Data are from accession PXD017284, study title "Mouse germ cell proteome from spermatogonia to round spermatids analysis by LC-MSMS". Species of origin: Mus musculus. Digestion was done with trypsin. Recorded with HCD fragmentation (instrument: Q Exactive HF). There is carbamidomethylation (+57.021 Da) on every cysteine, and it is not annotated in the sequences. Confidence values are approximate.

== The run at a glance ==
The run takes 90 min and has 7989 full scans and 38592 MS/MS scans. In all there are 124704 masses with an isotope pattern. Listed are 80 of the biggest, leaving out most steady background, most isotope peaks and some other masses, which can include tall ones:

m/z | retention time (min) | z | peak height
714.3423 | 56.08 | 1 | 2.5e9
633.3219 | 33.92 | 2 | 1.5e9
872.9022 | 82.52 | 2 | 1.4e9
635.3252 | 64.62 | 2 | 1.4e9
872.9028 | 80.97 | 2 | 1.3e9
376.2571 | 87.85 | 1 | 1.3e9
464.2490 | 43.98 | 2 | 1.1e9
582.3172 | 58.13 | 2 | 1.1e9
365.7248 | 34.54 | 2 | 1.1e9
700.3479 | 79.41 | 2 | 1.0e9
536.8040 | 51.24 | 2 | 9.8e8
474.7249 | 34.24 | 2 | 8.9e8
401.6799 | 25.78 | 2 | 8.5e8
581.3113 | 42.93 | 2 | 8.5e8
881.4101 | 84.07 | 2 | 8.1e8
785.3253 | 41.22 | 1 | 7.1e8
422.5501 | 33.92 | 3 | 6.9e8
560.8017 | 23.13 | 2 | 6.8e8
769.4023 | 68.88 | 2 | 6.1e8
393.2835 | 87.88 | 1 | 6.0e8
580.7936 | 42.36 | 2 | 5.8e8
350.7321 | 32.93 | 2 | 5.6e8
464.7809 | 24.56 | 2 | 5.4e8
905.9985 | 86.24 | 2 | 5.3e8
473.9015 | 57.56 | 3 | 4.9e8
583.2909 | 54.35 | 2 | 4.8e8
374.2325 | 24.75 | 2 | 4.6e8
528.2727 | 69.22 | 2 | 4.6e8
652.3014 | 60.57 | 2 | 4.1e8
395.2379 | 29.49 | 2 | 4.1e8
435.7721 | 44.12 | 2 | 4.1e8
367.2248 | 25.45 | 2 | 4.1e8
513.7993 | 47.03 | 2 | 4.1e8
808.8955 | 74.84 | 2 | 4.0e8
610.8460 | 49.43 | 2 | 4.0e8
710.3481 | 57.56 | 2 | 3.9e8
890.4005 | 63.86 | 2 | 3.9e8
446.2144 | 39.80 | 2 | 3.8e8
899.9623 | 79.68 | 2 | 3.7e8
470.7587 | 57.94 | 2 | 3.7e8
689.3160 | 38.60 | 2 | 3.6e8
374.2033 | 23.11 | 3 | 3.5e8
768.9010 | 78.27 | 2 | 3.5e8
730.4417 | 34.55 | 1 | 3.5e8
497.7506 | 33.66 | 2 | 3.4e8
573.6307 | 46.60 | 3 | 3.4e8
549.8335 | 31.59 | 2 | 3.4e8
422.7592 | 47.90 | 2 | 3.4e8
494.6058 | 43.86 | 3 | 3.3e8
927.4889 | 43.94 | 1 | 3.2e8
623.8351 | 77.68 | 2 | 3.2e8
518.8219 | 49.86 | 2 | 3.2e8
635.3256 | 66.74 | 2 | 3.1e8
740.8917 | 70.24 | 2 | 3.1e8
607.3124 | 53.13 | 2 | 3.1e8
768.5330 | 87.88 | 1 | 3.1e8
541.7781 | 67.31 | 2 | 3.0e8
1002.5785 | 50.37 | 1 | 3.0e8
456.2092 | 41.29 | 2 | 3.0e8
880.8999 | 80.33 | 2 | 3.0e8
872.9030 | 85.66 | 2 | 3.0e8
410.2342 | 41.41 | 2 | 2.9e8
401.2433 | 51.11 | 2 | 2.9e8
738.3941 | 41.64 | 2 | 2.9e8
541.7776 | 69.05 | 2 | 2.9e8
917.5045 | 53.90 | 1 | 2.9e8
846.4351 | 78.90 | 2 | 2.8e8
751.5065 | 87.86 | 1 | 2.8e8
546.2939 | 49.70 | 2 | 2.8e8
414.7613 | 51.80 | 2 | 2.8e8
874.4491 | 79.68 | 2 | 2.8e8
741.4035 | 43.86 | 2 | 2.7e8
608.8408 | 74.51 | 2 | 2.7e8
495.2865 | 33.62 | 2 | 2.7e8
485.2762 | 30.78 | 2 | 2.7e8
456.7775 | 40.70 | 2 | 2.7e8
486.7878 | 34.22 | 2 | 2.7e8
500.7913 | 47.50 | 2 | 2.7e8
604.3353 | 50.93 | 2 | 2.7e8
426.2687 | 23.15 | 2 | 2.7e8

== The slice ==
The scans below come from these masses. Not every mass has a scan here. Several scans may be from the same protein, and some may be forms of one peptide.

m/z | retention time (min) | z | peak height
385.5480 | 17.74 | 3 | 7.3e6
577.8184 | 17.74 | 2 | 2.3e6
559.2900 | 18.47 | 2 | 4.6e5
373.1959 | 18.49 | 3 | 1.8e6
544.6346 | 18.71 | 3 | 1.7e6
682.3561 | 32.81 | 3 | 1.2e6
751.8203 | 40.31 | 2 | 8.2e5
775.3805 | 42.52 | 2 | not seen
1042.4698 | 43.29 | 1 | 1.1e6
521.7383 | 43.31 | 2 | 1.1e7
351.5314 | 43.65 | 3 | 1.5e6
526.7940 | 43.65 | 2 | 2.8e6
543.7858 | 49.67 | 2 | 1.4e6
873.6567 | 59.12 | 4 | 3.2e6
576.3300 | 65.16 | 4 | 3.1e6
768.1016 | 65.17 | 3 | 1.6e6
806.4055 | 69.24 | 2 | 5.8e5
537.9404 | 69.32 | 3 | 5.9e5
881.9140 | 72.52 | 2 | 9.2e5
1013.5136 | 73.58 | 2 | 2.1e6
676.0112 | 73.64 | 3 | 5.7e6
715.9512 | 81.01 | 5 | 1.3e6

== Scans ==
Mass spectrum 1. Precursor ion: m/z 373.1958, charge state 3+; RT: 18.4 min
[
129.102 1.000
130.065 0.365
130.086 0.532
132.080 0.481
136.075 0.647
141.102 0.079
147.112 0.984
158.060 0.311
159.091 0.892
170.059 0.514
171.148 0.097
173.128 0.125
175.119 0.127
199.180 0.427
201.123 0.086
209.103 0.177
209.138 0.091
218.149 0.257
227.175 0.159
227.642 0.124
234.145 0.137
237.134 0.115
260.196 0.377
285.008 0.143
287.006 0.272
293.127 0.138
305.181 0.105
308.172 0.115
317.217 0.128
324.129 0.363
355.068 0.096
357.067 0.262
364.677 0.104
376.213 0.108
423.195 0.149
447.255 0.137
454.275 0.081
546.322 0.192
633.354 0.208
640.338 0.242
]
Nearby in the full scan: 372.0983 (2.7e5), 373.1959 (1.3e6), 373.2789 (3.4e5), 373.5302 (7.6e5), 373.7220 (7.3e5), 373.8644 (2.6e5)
Shortlist: {"WYKDAHVAK": 0.99}
From: eIF5-mimic protein 2 (Bzw1, Q9CQC6)
Annotated peaks: 129.10 y1-H2O, 130.09 y1-NH3, 136.08 immonium Y, 147.11 y1, 159.09 immonium W, 201.12 y2-NH3, 218.15 y2, 227.64 y4^2, 308.17 int. AHV, 317.22 y3, 324.13 int. DAH, 423.20 int. DAHV, 454.28 y4, 640.34 y6

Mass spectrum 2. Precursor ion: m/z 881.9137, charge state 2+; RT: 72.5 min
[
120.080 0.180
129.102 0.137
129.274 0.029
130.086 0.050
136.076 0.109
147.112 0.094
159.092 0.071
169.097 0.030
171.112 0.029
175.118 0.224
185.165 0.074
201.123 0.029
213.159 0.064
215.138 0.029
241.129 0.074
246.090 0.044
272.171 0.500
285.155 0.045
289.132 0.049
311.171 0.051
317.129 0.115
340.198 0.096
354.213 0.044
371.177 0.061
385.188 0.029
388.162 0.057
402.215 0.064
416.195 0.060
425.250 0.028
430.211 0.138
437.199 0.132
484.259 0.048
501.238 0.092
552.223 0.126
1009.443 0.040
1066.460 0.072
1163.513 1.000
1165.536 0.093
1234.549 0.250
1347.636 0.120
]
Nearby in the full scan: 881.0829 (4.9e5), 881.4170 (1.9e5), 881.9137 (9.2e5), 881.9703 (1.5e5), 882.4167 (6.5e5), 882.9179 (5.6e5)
Shortlist: {"VAGGMLAPGGTLADDMMR": 0.99}
From: eIF5-mimic protein 2 (Bzw1, Q9CQC6)
Annotated peaks: 169.10 int. AP, 171.11 b2, 175.12 y1, 215.14 int. TL, 246.09 int. GGM, 285.16 b4, 289.13 y2-NH3, 317.13 int. AGGM, 416.20 b5, 437.20 y3, 552.22 y4, 1009.44 y9, 1066.46 y10, 1163.51 y11, 1234.55 y12, 1347.64 y13

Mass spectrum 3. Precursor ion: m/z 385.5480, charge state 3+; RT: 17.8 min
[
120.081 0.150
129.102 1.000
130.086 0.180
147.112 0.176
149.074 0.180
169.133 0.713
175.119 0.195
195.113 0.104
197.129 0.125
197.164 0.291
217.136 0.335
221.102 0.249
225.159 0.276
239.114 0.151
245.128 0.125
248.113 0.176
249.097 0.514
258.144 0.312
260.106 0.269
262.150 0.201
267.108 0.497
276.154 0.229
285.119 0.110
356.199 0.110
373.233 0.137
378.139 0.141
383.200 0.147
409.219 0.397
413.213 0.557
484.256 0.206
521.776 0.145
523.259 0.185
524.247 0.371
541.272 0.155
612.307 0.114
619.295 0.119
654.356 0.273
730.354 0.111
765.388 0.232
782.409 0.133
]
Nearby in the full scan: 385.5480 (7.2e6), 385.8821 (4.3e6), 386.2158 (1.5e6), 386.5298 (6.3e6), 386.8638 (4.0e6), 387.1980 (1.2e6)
Shortlist: {"KLMQLQHEK": 0.99}
From: Coiled-coil domain-containing protein 6 (Ccdc6, D3YZP9)
Annotated peaks: 129.10 y1-H2O, 130.09 y1-NH3, 147.11 y1, 225.16 b2-NH3, 258.14 y2-H2O, 276.15 y2, 356.20 b3-NH3, 383.20 y6-NH3^2, 413.21 y3, 484.26 b4-NH3, 523.26 y4-H2O, 524.25 y4-NH3, 541.27 y4, 654.36 y5, 765.39 y6-NH3, 782.41 y6

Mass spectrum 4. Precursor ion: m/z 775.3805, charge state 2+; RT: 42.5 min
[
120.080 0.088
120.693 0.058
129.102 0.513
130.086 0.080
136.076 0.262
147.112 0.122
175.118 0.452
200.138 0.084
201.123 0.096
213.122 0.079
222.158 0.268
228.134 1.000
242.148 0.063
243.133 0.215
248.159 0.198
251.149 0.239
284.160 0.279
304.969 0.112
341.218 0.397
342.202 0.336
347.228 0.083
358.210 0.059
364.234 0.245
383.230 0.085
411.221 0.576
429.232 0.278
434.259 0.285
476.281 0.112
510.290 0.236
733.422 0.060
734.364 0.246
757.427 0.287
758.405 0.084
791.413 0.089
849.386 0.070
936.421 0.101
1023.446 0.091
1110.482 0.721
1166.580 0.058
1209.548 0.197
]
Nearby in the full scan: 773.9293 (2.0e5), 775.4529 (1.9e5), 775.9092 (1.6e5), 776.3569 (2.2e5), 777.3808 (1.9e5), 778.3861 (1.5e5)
Shortlist: {"LNLVSSSDGTCVAAR": 0.99}
From: KAT8 regulatory NSL complex subunit 1 (Kansl1, Q80TG1)
Annotated peaks: 175.12 y1, 200.14 a2, 228.13 b2, 242.15 int. VAA, 341.22 b3, 510.29 b5-NH3, 734.36 y7, 849.39 y8, 936.42 y9, 1023.45 y10, 1110.48 y11, 1209.55 y12

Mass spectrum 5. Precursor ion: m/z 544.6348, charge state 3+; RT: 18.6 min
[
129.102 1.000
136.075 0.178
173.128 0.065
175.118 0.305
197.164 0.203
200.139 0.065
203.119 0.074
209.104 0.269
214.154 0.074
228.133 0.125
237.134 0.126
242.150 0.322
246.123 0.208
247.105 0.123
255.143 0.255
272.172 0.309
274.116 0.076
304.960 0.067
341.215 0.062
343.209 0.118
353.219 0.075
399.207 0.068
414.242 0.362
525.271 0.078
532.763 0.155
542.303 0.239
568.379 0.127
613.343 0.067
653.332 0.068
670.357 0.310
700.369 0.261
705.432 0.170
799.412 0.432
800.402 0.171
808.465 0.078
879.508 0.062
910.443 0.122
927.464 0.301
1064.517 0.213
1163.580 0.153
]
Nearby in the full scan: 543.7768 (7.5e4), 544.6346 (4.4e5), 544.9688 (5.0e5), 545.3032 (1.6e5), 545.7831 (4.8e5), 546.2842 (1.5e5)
Shortlist: {"KLQVVHQEQQAAPR": 0.99}
From: mRNA-decapping enzyme 1B (Dcp1b, Q3U564)
Annotated peaks: 175.12 y1, 200.14 int. QV-CO, 214.15 int. LQ-CO, 228.13 int. QV, 237.13 int. VH, 242.15 int. LQ, 255.14 y2-NH3, 272.17 y2, 341.22 int. LQV, 343.21 y3, 353.22 b6^2, 414.24 y4, 525.27 y5-NH3, 532.76 y9^2, 542.30 y5, 568.38 b5, 653.33 y6-NH3, 670.36 y6, 705.43 b6, 799.41 y7, 910.44 y8-NH3, 927.46 y8, 1064.52 y9, 1163.58 y10

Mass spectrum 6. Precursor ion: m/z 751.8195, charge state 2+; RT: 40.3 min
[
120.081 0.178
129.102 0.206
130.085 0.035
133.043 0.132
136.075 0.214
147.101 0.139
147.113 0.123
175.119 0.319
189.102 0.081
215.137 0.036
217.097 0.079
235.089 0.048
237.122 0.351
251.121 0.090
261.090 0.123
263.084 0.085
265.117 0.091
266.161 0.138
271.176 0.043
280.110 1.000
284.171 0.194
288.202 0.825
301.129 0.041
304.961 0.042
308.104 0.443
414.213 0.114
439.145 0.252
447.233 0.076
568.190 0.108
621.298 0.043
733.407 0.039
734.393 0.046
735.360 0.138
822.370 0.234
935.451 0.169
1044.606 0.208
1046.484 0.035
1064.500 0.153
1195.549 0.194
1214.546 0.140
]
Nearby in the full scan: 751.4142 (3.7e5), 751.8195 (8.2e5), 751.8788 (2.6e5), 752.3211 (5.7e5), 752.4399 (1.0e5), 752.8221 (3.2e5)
Shortlist: {"CFMEISNSSYHK": 0.99}
From: Testis expressed gene 16 (Tex16, F6Z198)
Annotated peaks: 120.08 immonium F, 129.10 y1-H2O, 130.09 y1-NH3, 133.04 a1, 136.08 immonium Y, 147.11 y1, 261.09 int. ME, 266.16 y2-H2O, 280.11 a2, 284.17 y2, 301.13 int. YH, 308.10 b2, 439.15 b3, 447.23 y3, 568.19 b4, 621.30 y5, 822.37 y7, 935.45 y8, 1046.48 y9-H2O, 1064.50 y9, 1195.55 y10

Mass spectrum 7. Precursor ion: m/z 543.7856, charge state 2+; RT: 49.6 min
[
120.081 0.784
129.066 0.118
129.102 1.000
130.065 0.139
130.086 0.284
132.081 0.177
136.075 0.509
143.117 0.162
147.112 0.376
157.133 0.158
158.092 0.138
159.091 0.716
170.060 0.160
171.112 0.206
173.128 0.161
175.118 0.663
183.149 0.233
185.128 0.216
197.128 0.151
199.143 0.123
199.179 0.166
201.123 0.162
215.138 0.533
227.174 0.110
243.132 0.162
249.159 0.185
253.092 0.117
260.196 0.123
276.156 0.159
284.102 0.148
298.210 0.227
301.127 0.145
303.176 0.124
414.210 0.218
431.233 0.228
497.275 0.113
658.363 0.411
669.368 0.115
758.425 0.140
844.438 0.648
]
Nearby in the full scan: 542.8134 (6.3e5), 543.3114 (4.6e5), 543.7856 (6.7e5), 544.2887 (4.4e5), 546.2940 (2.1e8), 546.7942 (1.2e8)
Shortlist: {"LEWNLQQR": 0.80}
From: Coiled-coil domain-containing protein 77 (Ccdc77, Q9CZH8), if the peptide is right
Annotated peaks: 158.09 y1-NH3, 159.09 immonium W, 175.12 y1, 215.14 a2, 243.13 b2, 303.18 y2, 414.21 y3-NH3, 431.23 y3, 658.36 y5, 844.44 y6

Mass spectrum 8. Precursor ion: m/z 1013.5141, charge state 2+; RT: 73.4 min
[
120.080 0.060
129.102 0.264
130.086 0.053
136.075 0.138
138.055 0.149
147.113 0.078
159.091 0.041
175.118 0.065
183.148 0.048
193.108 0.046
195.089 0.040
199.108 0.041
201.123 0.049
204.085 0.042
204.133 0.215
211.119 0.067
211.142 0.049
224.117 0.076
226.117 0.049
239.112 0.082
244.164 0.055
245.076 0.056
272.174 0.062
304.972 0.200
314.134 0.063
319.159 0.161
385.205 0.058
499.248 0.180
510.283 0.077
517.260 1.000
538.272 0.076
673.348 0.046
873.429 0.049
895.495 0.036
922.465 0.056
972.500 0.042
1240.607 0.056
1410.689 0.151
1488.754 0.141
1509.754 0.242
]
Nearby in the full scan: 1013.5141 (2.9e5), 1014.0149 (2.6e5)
Shortlist: {"WITHPLFSEELGVPTDGK": 0.99}
From: tRNA pseudouridine synthase Pus10 (Pus10, Q9D3U0)
Annotated peaks: 120.08 immonium F, 129.10 y1-H2O, 130.09 y1-NH3, 147.11 y1, 159.09 immonium W, 183.15 int. PL-CO, 199.11 int. PT, 204.13 y2, 211.12 int. TH-CO, 211.14 int. PL, 239.11 int. TH, 272.17 a2, 314.13 int. PTD, 319.16 y3, 499.25 y5-H2O, 510.28 a4, 517.26 y5, 538.27 b4, 673.35 y7, 1240.61 b10, 1410.69 b12, 1488.75 y14, 1509.75 b13

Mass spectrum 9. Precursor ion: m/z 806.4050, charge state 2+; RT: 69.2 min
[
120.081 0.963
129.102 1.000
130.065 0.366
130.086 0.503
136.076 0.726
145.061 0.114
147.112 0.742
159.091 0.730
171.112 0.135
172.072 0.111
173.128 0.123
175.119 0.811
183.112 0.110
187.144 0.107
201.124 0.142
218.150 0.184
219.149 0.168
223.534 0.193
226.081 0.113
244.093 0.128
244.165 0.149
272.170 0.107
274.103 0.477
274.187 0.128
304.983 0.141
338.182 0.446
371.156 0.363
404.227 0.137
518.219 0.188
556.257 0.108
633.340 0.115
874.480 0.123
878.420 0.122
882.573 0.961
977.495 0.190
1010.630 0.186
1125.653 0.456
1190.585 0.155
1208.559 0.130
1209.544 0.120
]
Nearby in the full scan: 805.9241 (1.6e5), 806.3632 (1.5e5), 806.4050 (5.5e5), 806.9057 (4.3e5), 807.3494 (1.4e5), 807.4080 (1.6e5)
Shortlist: {"SGEVDLHQLASAWAK": 0.99}
From: FERRY endosomal RAB5 effector complex subunit 3 (Ferry3, Q91YN0)
Annotated peaks: 129.10 y1-H2O, 130.09 y1-NH3, 145.06 b2, 147.11 y1, 159.09 immonium W, 201.12 y2-NH3, 218.15 y2, 274.10 b3, 404.23 y3, 633.34 y6, 874.48 y8, 1190.59 b12-H2O

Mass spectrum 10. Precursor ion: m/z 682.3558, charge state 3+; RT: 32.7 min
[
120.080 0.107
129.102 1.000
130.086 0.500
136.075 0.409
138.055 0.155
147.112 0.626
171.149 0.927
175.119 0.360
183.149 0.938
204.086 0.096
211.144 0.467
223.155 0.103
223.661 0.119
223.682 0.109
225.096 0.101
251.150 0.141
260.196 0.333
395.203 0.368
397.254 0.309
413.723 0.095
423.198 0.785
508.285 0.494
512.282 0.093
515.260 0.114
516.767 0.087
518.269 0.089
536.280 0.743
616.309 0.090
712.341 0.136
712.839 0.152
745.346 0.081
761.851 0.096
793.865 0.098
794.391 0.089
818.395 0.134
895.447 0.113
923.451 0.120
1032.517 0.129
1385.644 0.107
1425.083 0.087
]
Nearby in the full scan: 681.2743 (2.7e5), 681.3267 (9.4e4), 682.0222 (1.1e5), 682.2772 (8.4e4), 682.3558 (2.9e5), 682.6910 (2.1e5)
Shortlist: {"VVPILHESHHTQNEYIK selected as M+1": 0.99}
From: Coiled-coil domain-containing protein 77 (Ccdc77, Q9CZH8)
Annotated peaks: 129.10 y1-H2O, 130.09 y1-NH3, 136.08 immonium Y, 147.11 y1, 171.15 a2, 260.20 y2, 761.85 y12^2, 794.39 y6, 818.40 y13^2, 895.45 y7, 923.45 y15^2, 1032.52 y8, 1385.64 y11

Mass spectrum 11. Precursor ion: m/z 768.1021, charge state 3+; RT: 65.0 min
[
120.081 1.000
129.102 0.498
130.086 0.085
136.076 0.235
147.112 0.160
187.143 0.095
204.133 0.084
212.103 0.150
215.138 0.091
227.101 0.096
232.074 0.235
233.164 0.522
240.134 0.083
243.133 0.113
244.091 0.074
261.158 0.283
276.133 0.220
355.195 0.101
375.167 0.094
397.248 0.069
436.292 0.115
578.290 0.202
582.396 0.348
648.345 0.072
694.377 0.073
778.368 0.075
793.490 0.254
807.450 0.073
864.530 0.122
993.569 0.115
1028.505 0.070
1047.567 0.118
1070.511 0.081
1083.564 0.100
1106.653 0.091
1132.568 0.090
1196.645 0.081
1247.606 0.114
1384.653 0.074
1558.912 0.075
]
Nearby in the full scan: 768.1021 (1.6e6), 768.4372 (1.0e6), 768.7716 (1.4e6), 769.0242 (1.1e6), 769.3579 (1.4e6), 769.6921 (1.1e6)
Shortlist: {"FLEPEKPELILEAPNPPLKK": 0.90}
From: tRNA pseudouridine synthase Pus10 (Pus10, Q9D3U0)
Annotated peaks: 120.08 immonium F, 129.10 y1-H2O, 130.09 y1-NH3, 147.11 y1, 212.10 int. PN, 215.14 int. LE-CO, 227.10 int. EP, 233.16 a2, 243.13 int. LE, 261.16 b2, 355.20 int. PEK, 397.25 y7^2, 436.29 int. PPLK, 582.40 y5, 694.38 int. PEKPEL, 793.49 y7, 864.53 y8, 993.57 y9, 1083.56 b9, 1106.65 y10, 1196.65 b10, 1558.91 y14

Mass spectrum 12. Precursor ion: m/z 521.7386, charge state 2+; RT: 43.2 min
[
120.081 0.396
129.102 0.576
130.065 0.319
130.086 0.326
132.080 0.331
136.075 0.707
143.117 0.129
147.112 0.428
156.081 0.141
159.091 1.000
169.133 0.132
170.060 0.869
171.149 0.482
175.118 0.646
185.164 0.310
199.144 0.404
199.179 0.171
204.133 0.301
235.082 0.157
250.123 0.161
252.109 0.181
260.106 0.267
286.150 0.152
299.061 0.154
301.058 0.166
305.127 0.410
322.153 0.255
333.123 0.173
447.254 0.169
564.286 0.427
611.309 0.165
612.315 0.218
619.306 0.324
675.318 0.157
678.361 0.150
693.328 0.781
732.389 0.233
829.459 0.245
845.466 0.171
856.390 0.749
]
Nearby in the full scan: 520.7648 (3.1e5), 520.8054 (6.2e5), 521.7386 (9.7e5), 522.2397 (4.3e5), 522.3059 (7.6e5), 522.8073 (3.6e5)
Shortlist: {"WYENFQR": 0.99}
From: Protein Hikeshi (Hikeshi, Q9DD02)
Annotated peaks: 120.08 immonium F, 136.08 immonium Y, 159.09 immonium W, 175.12 y1, 286.15 y2-NH3, 322.15 a2, 564.29 y4, 675.32 y5-H2O, 693.33 y5, 856.39 y6

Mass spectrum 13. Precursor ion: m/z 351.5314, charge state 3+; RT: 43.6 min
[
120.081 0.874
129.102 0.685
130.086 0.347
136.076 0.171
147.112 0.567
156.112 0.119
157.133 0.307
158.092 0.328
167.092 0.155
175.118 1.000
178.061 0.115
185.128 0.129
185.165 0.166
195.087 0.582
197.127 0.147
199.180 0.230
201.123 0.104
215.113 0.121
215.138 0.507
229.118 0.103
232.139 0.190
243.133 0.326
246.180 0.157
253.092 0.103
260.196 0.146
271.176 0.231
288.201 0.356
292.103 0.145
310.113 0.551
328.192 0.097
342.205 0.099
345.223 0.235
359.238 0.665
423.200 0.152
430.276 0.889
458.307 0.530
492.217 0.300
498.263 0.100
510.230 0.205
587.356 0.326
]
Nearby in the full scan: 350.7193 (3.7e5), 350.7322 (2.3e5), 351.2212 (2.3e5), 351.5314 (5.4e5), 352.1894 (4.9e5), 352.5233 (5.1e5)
Shortlist: {"GHDISLAALR": 0.99}
From: mRNA-decapping enzyme 1B (Dcp1b, Q3U564)
Annotated peaks: 157.13 int. LA-CO, 158.09 y1-NH3, 167.09 a2, 175.12 y1, 185.13 int. LA, 195.09 b2, 201.12 int. IS, 229.12 int. DI, 253.09 int. HD, 271.18 y2-NH3, 288.20 y2, 292.10 b3-H2O, 310.11 b3, 359.24 y3, 423.20 b4, 430.28 y4, 492.22 b5-H2O, 510.23 b5

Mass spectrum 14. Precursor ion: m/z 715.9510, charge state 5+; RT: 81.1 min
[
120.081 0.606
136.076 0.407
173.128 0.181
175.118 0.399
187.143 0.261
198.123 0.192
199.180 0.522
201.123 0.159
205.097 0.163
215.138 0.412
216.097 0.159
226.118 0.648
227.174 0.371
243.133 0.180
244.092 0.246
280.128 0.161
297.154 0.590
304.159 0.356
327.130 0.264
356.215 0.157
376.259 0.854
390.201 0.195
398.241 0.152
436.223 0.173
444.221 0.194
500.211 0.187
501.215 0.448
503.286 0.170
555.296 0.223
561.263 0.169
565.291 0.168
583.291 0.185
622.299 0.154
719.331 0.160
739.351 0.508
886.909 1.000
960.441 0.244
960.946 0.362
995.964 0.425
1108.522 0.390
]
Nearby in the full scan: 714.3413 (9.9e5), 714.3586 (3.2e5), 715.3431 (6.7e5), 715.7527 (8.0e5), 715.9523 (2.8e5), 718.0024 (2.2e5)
Shortlist: {"ILEFLAEVN(deam)ETVPQAFPTHYEEALRDQEER selected as M+1": 0.65, "ILEFLAEVNETVPQAFPTHYEEALRDQEER selected as M+2": 0.25}
A deamidated peptide is hard to tell from a heavier isotope of the unmodified one.
From: Melanoma-associated antigen B4 (Mageb4, A2A9R3)
Annotated peaks, assuming the first: 120.08 immonium F, 136.08 immonium Y, 173.13 int. TV-CO, 175.12 y1, 198.12 int. PQ-CO, 199.18 a2, 201.12 int. TV, 215.14 int. LE-CO, 216.10 int. DQ-CO, 226.12 int. PQ, 227.17 b2, 243.13 int. LE, 244.09 int. DQ, 297.15 int. PQA, 304.16 y2, 356.22 b3, 390.20 int. LEF, 444.22 int. PQAF, 503.29 b4, 561.26 y4, 719.33 y11^2, 739.35 y18^3, 886.91 y14^2, 960.44 y15^2, 960.95 y15^2+i, 995.96 y16^2, 1108.52 y18^2

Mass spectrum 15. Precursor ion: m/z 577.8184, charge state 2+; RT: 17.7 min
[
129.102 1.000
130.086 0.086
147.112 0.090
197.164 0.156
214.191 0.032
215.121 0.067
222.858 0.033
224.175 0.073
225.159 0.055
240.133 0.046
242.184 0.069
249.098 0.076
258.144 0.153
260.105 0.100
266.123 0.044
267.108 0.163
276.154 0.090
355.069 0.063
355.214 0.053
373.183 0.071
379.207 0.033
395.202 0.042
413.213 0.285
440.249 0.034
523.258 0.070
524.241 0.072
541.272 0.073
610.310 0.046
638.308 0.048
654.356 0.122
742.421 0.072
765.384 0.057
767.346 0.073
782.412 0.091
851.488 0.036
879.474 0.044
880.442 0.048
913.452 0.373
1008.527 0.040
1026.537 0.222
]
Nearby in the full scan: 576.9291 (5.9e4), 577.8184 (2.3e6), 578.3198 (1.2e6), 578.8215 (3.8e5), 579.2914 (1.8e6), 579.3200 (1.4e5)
The same neutral mass as scan 3, at another charge and at about the same time. Recurring here: that scan's y1, y2, y3, y4, y5 and y6.
Shortlist: {"KLMQLQHEK": 0.99}
From: Coiled-coil domain-containing protein 6 (Ccdc6, D3YZP9)
Annotated peaks: 129.10 y1-H2O, 130.09 y1-NH3, 147.11 y1, 214.19 a2, 224.18 b2-H2O, 225.16 b2-NH3, 242.18 b2, 249.10 int. HE-H2O, 258.14 y2-H2O, 260.11 int. MQ, 266.12 int. QH, 267.11 int. HE, 276.15 y2, 355.21 b3-H2O, 379.21 int. LQH, 395.20 y3-H2O, 413.21 y3, 440.25 b7^2, 523.26 y4-H2O, 524.24 y4-NH3, 541.27 y4, 654.36 y5, 742.42 b6, 765.38 y6-NH3, 782.41 y6, 913.45 y7, 1008.53 b8, 1026.54 y8

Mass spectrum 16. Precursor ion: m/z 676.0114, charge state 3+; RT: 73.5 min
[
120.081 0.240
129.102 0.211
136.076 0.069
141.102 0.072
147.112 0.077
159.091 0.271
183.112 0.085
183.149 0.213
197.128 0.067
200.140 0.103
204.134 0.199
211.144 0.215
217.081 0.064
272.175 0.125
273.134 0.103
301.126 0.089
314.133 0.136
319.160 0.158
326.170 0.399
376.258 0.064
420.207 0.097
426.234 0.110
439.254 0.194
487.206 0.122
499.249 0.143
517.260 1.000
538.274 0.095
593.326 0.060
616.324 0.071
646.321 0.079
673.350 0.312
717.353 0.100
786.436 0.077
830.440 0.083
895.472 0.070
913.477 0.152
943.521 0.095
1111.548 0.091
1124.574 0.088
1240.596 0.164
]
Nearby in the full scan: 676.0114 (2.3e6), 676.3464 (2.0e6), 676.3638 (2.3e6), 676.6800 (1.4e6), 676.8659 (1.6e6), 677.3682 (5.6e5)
Same neutral mass as scan 8, at another charge and at about the same time. Recurring here: scan 8's b4, b10, y1, y2, y3, y5 and y7.
Shortlist: {"WITHPLFSEELGVPTDGK": 0.99}
From: tRNA pseudouridine synthase Pus10 (Pus10, Q9D3U0)
Annotated peaks: 120.08 immonium F, 129.10 y1-H2O, 147.11 y1, 159.09 immonium W, 183.15 int. PL-CO, 197.13 int. VP, 204.13 y2, 211.14 int. PL, 217.08 int. SE, 272.18 a2, 314.13 int. PTD, 319.16 y3, 420.21 y4, 499.25 y5-H2O, 517.26 y5, 538.27 b4, 616.32 y6, 673.35 y7, 786.44 y8, 895.47 b7, 1111.55 b9, 1240.60 b10

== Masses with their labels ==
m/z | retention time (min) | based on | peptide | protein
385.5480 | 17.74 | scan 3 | KLMQLQHEK | Ccdc6
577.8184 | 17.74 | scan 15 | KLMQLQHEK | Ccdc6
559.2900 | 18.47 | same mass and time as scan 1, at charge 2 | WYKDAHVAK | Bzw1
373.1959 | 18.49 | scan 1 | WYKDAHVAK | Bzw1
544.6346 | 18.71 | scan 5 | KLQVVHQEQQAAPR | Dcp1b
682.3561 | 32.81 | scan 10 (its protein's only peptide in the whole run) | VVPILHESHHTQNEYIK selected as M+1 | Ccdc77 (rests on one peptide)
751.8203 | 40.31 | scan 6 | CFMEISNSSYHK | Tex16
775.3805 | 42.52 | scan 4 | LNLVSSSDGTCVAAR | Kansl1
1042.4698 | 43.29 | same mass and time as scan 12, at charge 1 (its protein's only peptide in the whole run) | WYENFQR | Hikeshi (rests on one peptide)
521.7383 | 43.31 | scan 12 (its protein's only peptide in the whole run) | WYENFQR | Hikeshi (rests on one peptide)
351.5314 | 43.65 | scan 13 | GHDISLAALR | Dcp1b
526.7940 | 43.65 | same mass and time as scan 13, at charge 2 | GHDISLAALR | Dcp1b
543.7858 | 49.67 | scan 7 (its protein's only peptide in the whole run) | LEWNLQQR (uncertain) | Ccdc77, if the peptide is right (rests on one peptide)
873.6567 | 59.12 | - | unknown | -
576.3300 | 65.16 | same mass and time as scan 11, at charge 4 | FLEPEKPELILEAPNPPLKK | Pus10
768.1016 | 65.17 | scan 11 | FLEPEKPELILEAPNPPLKK | Pus10
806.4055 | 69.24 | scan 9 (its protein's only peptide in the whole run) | SGEVDLHQLASAWAK | Ferry3 (rests on one peptide)
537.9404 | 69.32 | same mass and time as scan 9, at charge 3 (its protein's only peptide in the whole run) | SGEVDLHQLASAWAK | Ferry3 (rests on one peptide)
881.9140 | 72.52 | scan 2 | VAGGMLAPGGTLADDMMR | Bzw1
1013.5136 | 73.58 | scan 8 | WITHPLFSEELGVPTDGK | Pus10
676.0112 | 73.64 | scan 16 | WITHPLFSEELGVPTDGK | Pus10
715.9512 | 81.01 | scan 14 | ILEFLAEVN(deam)ETVPQAFPTHYEEALRDQEER selected as M+1 (uncertain) | Mageb4

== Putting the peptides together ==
- Scans 1 and 2: 2 peptides of eIF5-mimic protein 2 (Bzw1, Q9CQC6). These scans cover residues 75-92 and 380-388 of its 419 residues.
- Scans 5 and 13: 2 peptides of mRNA-decapping enzyme 1B (Dcp1b, Q3U564). These scans cover residues 13-22 and 443-456 of its 578 residues.
- Scans 8, 11 and 16: 2 peptides of tRNA pseudouridine synthase Pus10 (Pus10, Q9D3U0). These scans cover residues 51-70 and 186-203 of its 527 residues.